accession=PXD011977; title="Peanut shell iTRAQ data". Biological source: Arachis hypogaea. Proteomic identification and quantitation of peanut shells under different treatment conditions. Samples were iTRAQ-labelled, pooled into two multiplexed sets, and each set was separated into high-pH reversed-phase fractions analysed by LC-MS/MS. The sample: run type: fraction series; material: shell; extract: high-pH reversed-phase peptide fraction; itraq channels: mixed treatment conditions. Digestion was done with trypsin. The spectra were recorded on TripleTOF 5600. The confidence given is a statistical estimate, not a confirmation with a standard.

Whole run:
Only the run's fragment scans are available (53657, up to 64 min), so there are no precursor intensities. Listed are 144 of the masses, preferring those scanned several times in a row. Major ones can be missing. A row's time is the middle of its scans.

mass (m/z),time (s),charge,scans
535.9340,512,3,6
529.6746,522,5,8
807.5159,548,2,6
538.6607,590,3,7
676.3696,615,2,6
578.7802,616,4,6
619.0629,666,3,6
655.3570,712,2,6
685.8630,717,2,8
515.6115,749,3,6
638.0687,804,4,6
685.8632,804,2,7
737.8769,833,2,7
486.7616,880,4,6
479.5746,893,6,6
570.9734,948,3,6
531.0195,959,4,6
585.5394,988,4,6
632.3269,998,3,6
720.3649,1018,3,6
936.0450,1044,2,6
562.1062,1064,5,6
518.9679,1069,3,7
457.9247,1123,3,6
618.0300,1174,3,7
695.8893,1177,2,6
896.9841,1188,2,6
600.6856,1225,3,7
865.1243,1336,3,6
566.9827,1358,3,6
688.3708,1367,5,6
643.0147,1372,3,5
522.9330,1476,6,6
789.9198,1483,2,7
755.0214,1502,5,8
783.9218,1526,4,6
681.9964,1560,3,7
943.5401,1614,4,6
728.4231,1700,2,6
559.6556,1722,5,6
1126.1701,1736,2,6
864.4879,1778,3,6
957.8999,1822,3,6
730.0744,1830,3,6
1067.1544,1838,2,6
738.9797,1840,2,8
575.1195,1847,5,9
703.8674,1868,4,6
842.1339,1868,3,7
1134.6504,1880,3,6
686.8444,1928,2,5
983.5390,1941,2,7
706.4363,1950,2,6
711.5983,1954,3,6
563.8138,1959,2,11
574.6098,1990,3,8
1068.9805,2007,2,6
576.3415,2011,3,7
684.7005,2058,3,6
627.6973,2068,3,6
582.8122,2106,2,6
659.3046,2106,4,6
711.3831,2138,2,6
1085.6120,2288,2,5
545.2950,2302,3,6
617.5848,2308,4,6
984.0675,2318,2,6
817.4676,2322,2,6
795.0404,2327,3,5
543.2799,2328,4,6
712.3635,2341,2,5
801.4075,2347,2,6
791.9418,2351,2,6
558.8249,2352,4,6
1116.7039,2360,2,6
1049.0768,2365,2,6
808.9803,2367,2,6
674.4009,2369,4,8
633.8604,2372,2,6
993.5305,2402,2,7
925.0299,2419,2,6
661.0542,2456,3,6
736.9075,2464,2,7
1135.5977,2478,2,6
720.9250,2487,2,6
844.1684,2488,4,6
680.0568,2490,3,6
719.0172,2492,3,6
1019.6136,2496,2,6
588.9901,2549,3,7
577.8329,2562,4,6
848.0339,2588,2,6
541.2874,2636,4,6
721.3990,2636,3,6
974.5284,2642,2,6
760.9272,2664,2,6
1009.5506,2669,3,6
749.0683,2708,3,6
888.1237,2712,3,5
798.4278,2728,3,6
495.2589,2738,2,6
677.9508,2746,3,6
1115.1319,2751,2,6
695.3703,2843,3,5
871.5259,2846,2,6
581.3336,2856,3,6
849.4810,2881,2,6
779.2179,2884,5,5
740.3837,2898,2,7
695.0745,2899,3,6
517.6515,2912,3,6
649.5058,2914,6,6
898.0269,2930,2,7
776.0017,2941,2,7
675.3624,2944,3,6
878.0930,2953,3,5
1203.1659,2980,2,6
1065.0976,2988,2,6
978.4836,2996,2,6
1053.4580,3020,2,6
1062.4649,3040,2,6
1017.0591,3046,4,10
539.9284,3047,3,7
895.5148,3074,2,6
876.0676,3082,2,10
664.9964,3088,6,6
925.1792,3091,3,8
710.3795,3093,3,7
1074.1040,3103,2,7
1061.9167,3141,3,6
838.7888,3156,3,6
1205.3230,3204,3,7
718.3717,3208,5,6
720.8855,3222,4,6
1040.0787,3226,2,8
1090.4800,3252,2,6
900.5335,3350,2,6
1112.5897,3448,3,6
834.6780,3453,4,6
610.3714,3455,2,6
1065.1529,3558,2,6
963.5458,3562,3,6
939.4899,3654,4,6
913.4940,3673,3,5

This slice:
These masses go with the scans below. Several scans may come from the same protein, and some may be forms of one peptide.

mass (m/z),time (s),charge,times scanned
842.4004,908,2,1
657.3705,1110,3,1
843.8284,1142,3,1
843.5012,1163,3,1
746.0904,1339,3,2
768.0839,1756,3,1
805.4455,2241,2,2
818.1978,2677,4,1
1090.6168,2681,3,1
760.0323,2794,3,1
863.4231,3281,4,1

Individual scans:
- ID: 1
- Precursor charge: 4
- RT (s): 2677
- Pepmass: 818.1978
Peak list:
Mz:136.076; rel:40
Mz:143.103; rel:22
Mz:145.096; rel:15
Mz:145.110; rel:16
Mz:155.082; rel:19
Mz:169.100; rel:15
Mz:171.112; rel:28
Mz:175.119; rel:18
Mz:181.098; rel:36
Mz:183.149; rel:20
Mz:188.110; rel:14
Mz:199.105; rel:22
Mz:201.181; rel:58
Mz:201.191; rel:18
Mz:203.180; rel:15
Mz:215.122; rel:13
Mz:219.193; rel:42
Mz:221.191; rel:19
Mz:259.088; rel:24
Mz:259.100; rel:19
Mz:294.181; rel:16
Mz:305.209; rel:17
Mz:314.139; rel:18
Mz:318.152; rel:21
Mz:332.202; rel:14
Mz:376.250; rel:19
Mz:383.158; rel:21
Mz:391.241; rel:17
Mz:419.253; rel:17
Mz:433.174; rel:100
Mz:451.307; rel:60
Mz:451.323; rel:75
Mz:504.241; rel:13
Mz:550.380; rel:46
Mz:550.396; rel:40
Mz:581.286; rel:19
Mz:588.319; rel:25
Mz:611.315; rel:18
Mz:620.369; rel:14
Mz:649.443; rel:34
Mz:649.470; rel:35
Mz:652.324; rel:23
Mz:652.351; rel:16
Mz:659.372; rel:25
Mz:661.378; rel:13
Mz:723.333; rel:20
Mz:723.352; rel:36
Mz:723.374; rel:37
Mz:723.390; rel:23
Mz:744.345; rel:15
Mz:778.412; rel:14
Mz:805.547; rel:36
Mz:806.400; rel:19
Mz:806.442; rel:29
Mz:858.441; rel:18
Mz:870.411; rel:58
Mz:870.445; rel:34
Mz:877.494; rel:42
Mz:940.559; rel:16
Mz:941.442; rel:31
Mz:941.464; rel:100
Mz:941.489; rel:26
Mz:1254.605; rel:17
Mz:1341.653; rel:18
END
Sequence: [+304.2054]-M[+15.9949]EAAFAPTDSPLPTIPGYDVAGVVVK[+304.2054], 90%
Protein: Enoyl reductase (ER) domain-containing protein (Ahy_A06g029967, A0A445CUR8)
Peak assignments:
| m/z | ion |
|---|---|
| 136.076 | imm. Y |
| 433.174 | int. PGYD |
| 451.323 | y1 |
| 550.380 | y2 |
| 581.286 | b2 |
| 649.443 | y3 |
| 652.324 | b3 |
| 659.372 | b4-CH4SO |
| 723.374 | b4 |
| 805.547 | y5 |
| 806.442 | b5-CH4SO |
| 870.445 | b5 |
| 941.464 | b6 |
| 1254.605 | b9 |
| 1341.653 | b10 |

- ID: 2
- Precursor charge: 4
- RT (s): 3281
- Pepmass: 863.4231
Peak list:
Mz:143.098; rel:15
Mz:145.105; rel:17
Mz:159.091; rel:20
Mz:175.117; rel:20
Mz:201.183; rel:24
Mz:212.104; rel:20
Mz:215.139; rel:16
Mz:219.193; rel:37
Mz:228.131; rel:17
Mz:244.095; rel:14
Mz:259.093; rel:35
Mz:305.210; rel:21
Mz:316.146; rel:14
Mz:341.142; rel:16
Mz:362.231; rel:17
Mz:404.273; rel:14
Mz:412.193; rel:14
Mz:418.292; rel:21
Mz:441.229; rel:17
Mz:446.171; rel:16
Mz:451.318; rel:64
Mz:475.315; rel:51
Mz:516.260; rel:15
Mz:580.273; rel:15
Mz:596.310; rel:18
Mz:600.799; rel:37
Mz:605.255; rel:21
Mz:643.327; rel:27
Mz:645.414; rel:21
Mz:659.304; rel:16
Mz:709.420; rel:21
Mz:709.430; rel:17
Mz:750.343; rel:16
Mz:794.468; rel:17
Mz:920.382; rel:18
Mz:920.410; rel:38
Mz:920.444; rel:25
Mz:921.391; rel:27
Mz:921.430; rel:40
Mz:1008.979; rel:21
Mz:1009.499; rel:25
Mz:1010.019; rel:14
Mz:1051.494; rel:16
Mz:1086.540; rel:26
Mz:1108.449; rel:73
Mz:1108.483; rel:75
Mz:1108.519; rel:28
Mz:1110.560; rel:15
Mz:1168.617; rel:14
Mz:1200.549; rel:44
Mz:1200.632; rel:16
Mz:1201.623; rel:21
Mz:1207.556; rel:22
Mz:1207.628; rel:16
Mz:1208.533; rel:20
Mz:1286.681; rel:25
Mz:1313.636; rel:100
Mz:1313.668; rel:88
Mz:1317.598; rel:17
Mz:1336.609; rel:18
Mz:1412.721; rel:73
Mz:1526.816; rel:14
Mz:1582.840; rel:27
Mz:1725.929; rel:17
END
Sequence: [+304.2054]-GLPHMMDNLVLGFDDGVQVGMPNEEFER, 99%
Protein: Uncharacterized protein (Ahy_A01g003701, A0A445ETZ8)
Peak assignments:
| m/z | ion |
|---|---|
| 175.117 | y1 |
| 305.210 | tag ion |
| 362.231 | b1 |
| 475.315 | b2 |
| 580.273 | y4 |
| 600.799 | b8++ |
| 659.304 | y11-H2O++ |
| 709.430 | b4 |
| 920.410 | y7 |
| 1008.979 | b16++ |
| 1086.540 | b7 |
| 1108.483 | y9 |
| 1207.556 | y10 |
| 1313.668 | b9 |
| 1317.598 | y11-H2O |
| 1412.721 | b10 |
| 1582.840 | b12 |

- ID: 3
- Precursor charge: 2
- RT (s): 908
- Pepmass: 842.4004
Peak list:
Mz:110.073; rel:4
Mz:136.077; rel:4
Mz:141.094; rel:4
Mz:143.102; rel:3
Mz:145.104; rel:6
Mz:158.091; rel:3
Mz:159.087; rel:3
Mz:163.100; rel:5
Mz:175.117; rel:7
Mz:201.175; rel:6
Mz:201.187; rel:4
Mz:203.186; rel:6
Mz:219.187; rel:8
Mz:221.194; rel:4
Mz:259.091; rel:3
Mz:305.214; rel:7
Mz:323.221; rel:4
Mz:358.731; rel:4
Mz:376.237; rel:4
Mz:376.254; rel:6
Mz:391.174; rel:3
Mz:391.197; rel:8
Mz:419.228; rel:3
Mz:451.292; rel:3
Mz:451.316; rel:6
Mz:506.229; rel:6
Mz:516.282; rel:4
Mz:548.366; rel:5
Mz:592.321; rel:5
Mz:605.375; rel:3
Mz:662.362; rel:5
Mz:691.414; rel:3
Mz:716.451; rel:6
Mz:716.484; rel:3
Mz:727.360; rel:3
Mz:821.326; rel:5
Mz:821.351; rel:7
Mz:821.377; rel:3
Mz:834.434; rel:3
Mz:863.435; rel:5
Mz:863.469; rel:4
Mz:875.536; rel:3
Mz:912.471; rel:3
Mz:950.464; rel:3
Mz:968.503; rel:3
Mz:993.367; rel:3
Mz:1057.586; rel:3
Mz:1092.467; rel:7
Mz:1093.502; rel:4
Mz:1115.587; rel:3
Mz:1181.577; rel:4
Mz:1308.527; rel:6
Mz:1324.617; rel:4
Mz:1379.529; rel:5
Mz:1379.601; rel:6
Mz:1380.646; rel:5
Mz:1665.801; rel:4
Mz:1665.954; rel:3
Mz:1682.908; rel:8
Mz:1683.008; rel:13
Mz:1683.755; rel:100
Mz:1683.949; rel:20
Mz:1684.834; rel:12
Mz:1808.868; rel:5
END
Sequence: [+304.2054]-ATDVGDWEDSER, 99%
Protein: Uncharacterized protein (Ahy_A01g003701, A0A445ETZ8)
Peak assignments:
| m/z | ion |
|---|---|
| 158.091 | y1-NH3 |
| 175.117 | y1 |
| 305.214 | tag ion |
| 376.254 | b1 |
| 391.197 | y3 |
| 506.229 | y4 |
| 592.321 | b3 |
| 821.351 | y6 |
| 863.435 | b6 |
| 1092.467 | y9 |
| 1308.527 | y11 |
| 1380.646 | b10 |

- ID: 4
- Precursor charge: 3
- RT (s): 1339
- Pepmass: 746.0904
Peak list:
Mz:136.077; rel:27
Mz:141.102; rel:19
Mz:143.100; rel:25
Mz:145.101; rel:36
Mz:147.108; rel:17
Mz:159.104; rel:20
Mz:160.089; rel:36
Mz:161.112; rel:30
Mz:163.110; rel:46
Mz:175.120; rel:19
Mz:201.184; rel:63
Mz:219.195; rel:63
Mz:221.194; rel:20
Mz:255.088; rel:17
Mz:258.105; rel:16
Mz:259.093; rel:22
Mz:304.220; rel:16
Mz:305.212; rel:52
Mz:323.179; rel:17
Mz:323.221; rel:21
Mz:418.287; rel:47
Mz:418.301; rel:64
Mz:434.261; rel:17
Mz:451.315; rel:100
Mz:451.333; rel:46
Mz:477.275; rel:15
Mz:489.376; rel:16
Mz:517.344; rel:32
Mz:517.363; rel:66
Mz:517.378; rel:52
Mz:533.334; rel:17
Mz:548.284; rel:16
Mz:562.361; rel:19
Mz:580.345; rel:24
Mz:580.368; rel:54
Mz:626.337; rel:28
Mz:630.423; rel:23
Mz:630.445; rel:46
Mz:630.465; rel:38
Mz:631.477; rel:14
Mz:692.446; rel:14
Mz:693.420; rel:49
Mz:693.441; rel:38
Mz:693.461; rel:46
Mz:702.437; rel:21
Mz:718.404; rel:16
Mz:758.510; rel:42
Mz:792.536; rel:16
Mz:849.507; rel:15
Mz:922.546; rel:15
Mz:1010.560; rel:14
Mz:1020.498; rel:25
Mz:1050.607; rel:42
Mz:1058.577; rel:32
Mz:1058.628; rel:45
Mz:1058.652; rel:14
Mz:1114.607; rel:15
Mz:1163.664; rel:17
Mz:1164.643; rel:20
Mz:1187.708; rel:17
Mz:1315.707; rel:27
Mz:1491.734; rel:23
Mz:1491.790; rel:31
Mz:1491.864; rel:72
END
Sequence: [+304.2054]-LVIQNDAQEEVIEK[+304.2054], 99%
Protein: GrpE protein homolog (Ahy_A08g038343, A0A445BT74)
Peak assignments:
| m/z | ion |
|---|---|
| 305.212 | tag ion |
| 418.301 | b1 |
| 451.315 | y1 |
| 489.376 | a2 |
| 517.363 | b2 |
| 562.361 | y2-H2O |
| 580.368 | y2 |
| 630.445 | b3 |
| 693.441 | y3 |
| 758.510 | b4 |
| 1050.607 | y6 |
| 1058.628 | b7 |
| 1315.707 | b9 |

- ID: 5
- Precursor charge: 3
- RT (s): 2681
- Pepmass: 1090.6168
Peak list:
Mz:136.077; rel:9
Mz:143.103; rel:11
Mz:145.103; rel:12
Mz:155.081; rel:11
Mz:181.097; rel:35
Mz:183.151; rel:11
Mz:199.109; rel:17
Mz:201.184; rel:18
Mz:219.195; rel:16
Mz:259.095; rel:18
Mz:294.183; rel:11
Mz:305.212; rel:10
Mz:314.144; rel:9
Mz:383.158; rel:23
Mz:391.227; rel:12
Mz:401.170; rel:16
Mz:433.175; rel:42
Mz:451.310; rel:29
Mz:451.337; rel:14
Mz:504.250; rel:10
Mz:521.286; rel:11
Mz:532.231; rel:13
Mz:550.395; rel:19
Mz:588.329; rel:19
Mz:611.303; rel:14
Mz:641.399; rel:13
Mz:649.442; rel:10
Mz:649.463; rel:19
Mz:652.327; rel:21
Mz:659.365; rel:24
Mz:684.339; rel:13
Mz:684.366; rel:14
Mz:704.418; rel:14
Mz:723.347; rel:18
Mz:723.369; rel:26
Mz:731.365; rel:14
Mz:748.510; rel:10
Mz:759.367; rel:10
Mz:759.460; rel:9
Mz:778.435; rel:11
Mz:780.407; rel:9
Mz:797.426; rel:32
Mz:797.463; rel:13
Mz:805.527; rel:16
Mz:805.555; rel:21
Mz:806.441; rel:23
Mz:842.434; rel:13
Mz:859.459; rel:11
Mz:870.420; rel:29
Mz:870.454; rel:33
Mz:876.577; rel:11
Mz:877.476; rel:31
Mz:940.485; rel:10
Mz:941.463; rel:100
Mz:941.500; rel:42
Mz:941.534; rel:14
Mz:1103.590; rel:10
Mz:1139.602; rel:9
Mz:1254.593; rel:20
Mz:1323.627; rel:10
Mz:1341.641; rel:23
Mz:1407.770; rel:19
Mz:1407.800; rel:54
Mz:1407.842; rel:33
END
The same neutral mass as scan 1, at another charge and at about the same time. Shared peaks include scan 1's b3, b4, b6, b9, b10 and y5.
Sequence: [+304.2054]-M[+15.9949]EAAFAPTDSPLPTIPGYDVAGVVVK[+304.2054], 99%
Protein: Enoyl reductase (ER) domain-containing protein (Ahy_A06g029967, A0A445CUR8)
Peak assignments:
| m/z | ion |
|---|---|
| 136.077 | imm. Y |
| 305.212 | tag ion |
| 451.310 | y1 |
| 550.395 | y2 |
| 588.329 | b3-CH4SO |
| 611.303 | int. PTDSPL |
| 649.463 | y3 |
| 652.327 | b3 |
| 659.365 | b4-CH4SO |
| 704.418 | y11++ |
| 723.369 | b4 |
| 748.510 | y4 |
| 805.555 | y5 |
| 842.434 | a5 |
| 870.420 | b5 |
| 876.577 | y6 |
| 877.476 | b6-CH4SO |
| 941.463 | b6 |
| 1254.593 | b9 |
| 1323.627 | b10-H2O |
| 1341.641 | b10 |
| 1407.800 | y11 |

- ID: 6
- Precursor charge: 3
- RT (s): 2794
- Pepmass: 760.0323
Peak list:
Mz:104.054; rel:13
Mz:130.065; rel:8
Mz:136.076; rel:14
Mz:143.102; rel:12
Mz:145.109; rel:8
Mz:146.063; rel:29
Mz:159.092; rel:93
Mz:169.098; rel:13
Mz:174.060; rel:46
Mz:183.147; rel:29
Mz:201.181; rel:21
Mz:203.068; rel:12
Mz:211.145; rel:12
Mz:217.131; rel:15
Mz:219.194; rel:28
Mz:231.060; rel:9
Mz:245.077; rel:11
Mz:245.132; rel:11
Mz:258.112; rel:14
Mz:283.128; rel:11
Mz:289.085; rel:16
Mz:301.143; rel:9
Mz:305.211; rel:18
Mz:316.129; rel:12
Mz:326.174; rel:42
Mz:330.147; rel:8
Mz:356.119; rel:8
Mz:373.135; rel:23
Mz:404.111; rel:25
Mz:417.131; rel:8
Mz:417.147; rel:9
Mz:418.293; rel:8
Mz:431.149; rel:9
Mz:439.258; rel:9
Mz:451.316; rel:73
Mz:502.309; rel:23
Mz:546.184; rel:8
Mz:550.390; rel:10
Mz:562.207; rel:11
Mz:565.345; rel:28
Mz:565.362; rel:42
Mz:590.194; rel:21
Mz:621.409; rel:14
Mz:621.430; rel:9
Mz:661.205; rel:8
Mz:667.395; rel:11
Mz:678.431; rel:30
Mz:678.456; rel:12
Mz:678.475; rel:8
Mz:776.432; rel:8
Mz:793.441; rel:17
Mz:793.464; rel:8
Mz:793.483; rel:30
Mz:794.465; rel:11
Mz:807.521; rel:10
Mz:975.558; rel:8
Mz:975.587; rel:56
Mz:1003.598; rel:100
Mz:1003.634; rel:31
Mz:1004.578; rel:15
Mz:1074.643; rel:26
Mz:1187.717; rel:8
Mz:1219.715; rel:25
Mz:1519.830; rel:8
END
Sequence: [+42.0106]-MDDWEDEQIAPIDLNK[+304.2054], 99%
Protein: Eukaryotic translation initiation factor 3 subunit J (Ahy_B05g074405, A0A444YYT7)
Peak assignments:
| m/z | ion |
|---|---|
| 104.054 | imm. M |
| 146.063 | a1 |
| 159.092 | imm. W |
| 169.098 | int. AP |
| 174.060 | b1 |
| 203.068 | int. DD-CO |
| 211.145 | int. PI |
| 231.060 | int. DD |
| 245.077 | int. ED |
| 289.085 | b2 |
| 305.211 | tag ion |
| 316.129 | int. WE |
| 373.135 | int. DEQ |
| 404.111 | b3 |
| 451.316 | y1 |
| 502.309 | y6++ |
| 546.184 | int. DDWE |
| 565.362 | y2 |
| 590.194 | b4 |
| 678.456 | y3 |
| 776.432 | y4-NH3 |
| 793.464 | y4 |
| 1003.598 | y6 |
| 1074.643 | y7 |
| 1187.717 | y8 |

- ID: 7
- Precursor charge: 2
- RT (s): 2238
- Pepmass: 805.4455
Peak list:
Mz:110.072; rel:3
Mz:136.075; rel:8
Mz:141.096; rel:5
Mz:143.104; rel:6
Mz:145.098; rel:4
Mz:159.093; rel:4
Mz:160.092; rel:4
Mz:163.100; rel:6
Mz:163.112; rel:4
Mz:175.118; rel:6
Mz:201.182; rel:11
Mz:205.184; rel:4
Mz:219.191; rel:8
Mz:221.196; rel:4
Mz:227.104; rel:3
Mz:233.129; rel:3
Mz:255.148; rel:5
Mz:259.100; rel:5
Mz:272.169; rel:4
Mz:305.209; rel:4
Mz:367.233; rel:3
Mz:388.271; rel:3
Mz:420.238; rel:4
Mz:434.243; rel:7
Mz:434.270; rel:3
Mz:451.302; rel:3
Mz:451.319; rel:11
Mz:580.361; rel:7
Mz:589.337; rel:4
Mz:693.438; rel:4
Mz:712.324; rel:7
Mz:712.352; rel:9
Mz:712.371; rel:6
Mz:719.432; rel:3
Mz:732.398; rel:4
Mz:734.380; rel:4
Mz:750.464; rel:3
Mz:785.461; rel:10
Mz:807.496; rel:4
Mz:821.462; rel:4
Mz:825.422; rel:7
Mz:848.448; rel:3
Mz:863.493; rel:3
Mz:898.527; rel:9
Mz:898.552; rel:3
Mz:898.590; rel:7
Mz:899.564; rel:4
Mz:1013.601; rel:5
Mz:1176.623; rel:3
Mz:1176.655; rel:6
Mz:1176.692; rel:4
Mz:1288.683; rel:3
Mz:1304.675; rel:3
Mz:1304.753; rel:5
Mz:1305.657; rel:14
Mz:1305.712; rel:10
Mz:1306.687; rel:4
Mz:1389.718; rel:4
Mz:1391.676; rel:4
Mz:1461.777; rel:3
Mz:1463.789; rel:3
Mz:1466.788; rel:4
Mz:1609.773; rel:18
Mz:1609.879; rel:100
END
Sequence: [+304.2054]-EYDLPVGIFPR, 90%
Protein: DUF538 family protein (Ahy_B04g071111, A0A444ZK29)
Peak assignments:
| m/z | ion |
|---|---|
| 136.075 | imm. Y |
| 175.118 | y1 |
| 255.148 | y2-NH3 |
| 272.169 | y2 |
| 305.209 | tag ion |
| 589.337 | y5 |
| 712.352 | b3 |
| 785.461 | y7 |
| 825.422 | b4 |
| 898.552 | y8 |
| 1176.655 | y10 |
| 1609.879 | p |

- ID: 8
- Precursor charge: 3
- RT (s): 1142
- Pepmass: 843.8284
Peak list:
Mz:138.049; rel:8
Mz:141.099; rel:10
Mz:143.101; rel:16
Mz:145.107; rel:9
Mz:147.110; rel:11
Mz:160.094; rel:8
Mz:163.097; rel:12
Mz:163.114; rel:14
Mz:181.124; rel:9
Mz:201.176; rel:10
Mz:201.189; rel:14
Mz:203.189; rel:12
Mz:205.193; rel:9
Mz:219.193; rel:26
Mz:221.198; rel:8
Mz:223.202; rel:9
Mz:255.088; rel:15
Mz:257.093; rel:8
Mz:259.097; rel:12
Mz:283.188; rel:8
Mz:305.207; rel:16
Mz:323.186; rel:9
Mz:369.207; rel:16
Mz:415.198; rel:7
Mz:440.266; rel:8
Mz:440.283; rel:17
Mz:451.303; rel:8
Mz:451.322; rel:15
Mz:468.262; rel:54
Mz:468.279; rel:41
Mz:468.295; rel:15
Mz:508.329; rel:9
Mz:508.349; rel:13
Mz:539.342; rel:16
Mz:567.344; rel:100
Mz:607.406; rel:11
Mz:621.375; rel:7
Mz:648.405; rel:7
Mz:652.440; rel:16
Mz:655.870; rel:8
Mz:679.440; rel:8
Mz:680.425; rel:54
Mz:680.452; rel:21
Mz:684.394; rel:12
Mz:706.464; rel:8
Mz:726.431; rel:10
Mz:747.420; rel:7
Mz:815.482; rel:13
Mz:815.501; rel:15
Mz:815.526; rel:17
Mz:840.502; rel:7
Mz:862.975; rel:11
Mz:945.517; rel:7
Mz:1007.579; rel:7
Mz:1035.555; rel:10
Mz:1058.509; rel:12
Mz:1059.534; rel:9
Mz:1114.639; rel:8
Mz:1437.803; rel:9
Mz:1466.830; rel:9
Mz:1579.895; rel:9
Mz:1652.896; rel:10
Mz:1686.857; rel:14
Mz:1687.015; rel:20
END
Sequence: [+304.2054]-TPVHTIATNAGVEGAVVVGK[+304.2054] picked at isotope +1, 75%
Protein: Chaperonin CPN60-2 (Ahy_B09g098392, A0A444XRR7), if the peptide is right
Peak assignments:
| m/z | ion |
|---|---|
| 451.322 | y1 |
| 468.279 | b6-H2O++ |
| 508.349 | y2 |
| 607.406 | y3 |
| 655.870 | b10++ |
| 684.394 | b11++ |
| 706.464 | y4 |
| 840.502 | b5 |
| 1466.830 | b12 |
| 1652.896 | b14 |

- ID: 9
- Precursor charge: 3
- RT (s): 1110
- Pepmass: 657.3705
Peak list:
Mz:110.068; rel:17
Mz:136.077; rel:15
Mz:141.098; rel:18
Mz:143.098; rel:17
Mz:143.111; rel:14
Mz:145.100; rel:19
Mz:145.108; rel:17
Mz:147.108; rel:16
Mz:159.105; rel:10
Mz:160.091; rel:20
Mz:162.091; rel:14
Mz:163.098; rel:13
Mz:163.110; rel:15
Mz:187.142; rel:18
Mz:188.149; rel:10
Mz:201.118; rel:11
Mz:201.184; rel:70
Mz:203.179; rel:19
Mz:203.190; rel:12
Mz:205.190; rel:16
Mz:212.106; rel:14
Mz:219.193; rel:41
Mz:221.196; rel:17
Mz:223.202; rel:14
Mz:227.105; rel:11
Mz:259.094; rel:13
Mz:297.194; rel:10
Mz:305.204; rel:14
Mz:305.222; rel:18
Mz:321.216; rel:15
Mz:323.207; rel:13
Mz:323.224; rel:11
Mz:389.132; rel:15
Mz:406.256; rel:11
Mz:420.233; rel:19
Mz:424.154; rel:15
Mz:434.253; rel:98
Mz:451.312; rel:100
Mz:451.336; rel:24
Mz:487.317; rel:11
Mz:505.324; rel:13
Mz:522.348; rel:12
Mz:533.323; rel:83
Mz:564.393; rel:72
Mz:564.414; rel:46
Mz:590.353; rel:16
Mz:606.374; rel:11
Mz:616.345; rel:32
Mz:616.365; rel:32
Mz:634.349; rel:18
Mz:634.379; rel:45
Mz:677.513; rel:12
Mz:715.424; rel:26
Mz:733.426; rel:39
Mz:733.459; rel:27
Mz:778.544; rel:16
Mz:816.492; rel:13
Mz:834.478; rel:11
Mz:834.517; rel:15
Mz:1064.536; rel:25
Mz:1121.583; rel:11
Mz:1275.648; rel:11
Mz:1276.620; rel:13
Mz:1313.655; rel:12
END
Sequence: no reliable match

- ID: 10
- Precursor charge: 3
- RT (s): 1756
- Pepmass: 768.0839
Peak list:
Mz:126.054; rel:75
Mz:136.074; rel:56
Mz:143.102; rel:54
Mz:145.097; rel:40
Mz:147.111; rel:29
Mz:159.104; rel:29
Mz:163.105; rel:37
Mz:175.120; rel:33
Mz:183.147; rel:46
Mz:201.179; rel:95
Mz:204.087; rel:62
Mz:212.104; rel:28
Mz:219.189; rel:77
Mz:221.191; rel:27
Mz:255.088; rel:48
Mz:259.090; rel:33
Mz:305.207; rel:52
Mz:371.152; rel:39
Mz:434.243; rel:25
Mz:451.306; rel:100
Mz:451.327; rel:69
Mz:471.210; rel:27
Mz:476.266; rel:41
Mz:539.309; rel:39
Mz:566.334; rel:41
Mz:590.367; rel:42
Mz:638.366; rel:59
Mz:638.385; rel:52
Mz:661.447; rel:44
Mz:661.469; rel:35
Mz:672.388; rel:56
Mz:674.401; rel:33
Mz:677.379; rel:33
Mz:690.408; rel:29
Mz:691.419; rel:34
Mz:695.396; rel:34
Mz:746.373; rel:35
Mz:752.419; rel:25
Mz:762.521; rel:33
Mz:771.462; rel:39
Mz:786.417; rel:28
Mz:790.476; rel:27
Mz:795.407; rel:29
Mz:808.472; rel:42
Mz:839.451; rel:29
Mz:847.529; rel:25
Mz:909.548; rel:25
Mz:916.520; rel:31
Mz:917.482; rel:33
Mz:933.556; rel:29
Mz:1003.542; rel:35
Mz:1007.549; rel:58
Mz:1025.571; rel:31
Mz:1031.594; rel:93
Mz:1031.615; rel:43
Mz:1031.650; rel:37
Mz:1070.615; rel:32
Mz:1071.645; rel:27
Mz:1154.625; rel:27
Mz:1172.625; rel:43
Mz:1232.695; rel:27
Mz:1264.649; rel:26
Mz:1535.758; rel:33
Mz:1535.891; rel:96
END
Sequence: [+304.2054]-YAVNSVSFVPGDTPLK[+304.2054], 99%
Protein: L-ascorbate oxidase (Ahy_B03g067719, A0A445A7M6)
Peak assignments:
| m/z | ion |
|---|---|
| 136.074 | imm. Y |
| 371.152 | int. PGDT |
| 451.327 | y1 |
| 539.309 | b2 |
| 638.385 | b3 |
| 661.447 | y3 |
| 752.419 | b4 |
| 839.451 | b5 |
| 916.520 | y6-H2O |
| 1007.549 | b7-H2O |
| 1025.571 | b7 |
| 1031.594 | y7 |
| 1154.625 | b8-H2O |
| 1172.625 | b8 |

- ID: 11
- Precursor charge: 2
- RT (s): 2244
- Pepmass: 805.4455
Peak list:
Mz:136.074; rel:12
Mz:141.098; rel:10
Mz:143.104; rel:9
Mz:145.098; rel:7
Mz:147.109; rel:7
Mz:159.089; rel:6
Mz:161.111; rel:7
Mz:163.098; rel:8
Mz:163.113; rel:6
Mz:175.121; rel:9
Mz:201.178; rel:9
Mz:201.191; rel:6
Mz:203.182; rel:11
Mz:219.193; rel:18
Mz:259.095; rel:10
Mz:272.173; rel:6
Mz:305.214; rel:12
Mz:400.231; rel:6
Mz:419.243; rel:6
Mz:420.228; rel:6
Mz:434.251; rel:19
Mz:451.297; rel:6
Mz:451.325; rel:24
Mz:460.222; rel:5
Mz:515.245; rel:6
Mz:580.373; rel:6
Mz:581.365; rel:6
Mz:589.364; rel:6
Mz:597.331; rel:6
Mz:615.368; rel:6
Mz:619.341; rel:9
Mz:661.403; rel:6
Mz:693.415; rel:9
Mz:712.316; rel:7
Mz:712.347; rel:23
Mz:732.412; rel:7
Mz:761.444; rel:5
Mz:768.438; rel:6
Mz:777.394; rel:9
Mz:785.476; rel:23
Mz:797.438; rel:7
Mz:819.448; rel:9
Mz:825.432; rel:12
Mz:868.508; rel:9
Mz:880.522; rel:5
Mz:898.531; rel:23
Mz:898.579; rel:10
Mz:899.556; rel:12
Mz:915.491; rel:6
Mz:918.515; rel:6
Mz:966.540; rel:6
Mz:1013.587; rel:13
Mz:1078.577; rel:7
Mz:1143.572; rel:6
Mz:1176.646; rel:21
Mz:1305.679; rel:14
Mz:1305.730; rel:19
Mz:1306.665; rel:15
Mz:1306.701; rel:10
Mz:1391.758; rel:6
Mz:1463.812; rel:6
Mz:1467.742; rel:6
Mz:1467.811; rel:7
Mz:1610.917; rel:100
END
The same precursor as scan 7 and at about the same time. Shared peaks include that scan's b3, b4, y1, y2, y7 and y10.
Sequence: [+304.2054]-EYDLPVGIFPR, 99%
Protein: DUF538 family protein (Ahy_B04g071111, A0A444ZK29)
Peak assignments:
| m/z | ion |
|---|---|
| 136.074 | imm. Y |
| 175.121 | y1 |
| 272.173 | y2 |
| 305.214 | tag ion |
| 419.243 | y3 |
| 434.251 | b1 |
| 712.347 | b3 |
| 768.438 | y7-NH3 |
| 785.476 | y7 |
| 797.438 | a4 |
| 825.432 | b4 |
| 1013.587 | y9 |
| 1078.577 | b7 |
| 1176.646 | y10 |

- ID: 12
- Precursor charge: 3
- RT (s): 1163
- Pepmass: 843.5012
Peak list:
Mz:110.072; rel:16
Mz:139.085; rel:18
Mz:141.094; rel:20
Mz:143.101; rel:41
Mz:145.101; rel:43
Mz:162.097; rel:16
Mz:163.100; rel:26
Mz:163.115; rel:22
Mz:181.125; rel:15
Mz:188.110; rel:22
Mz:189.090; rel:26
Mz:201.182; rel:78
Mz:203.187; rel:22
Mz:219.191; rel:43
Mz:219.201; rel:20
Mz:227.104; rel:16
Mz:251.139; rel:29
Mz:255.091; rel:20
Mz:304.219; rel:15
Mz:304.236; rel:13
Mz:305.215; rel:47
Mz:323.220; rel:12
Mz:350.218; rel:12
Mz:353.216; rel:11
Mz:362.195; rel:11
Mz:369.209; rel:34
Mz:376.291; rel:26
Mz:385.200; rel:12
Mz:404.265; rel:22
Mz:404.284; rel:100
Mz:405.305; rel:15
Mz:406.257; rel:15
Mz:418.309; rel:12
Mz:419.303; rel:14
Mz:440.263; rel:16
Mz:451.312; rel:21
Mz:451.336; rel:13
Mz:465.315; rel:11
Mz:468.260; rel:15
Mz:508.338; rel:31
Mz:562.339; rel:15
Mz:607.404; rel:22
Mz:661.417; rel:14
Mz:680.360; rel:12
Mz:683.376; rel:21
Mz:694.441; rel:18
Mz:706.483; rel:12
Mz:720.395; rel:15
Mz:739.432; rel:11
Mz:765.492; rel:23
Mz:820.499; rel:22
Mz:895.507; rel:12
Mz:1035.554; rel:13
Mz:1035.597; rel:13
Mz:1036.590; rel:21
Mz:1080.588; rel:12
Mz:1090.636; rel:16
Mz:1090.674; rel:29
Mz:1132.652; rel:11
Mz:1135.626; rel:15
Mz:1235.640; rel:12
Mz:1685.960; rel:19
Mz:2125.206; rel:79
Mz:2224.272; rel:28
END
Sequence: [+304.2054]-TPVHTIATNAGVEGAVVVGK[+304.2054], 90%
Protein: Chaperonin CPN60-2 (Ahy_B09g098392, A0A444XRR7)
Peak assignments:
| m/z | ion |
|---|---|
| 110.072 | imm. H |
| 406.257 | b1 |
| 451.312 | y1 |
| 508.338 | y2 |
| 607.404 | y3 |
| 706.483 | y4 |
| 739.432 | b4 |
| 895.507 | y16++ |

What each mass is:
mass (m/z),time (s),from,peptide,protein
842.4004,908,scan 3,[+304.2054]-ATDVGDWEDSER,Uncharacterized protein (A0A445ETZ8)
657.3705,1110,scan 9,no label,-
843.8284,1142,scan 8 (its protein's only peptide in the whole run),[+304.2054]-TPVHTIATNAGVEGAVVVGK[+304.2054] picked at isotope +1 (uncertain),"Chaperonin CPN60-2 (A0A444XRR7), if the peptide is right (rests on one peptide)"
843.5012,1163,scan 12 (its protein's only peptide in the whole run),[+304.2054]-TPVHTIATNAGVEGAVVVGK[+304.2054],Chaperonin CPN60-2 (A0A444XRR7) (rests on one peptide)
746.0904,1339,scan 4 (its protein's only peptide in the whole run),[+304.2054]-LVIQNDAQEEVIEK[+304.2054],GrpE protein homolog (A0A445BT74) (rests on one peptide)
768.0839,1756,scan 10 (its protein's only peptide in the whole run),[+304.2054]-YAVNSVSFVPGDTPLK[+304.2054],L-ascorbate oxidase (A0A445A7M6) (rests on one peptide)
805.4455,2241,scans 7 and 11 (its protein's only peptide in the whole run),[+304.2054]-EYDLPVGIFPR,DUF538 family protein (A0A444ZK29) (rests on one peptide)
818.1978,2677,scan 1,[+304.2054]-M[+15.9949]EAAFAPTDSPLPTIPGYDVAGVVVK[+304.2054],Enoyl reductase (ER) domain-containing protein (A0A445CUR8)
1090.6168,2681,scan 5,[+304.2054]-M[+15.9949]EAAFAPTDSPLPTIPGYDVAGVVVK[+304.2054],Enoyl reductase (ER) domain-containing protein (A0A445CUR8)
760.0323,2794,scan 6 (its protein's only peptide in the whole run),[+42.0106]-MDDWEDEQIAPIDLNK[+304.2054],Eukaryotic translation initiation factor 3 subunit J (A0A444YYT7) (rests on one peptide)
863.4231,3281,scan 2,[+304.2054]-GLPHMMDNLVLGFDDGVQVGMPNEEFER,Uncharacterized protein (A0A445ETZ8)

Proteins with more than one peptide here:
- Scans 2 and 3: 2 peptides of Uncharacterized protein (Ahy_A01g003701, A0A445ETZ8). These scans cover residues 688-699 and 1088-1115 of its 2427 residues.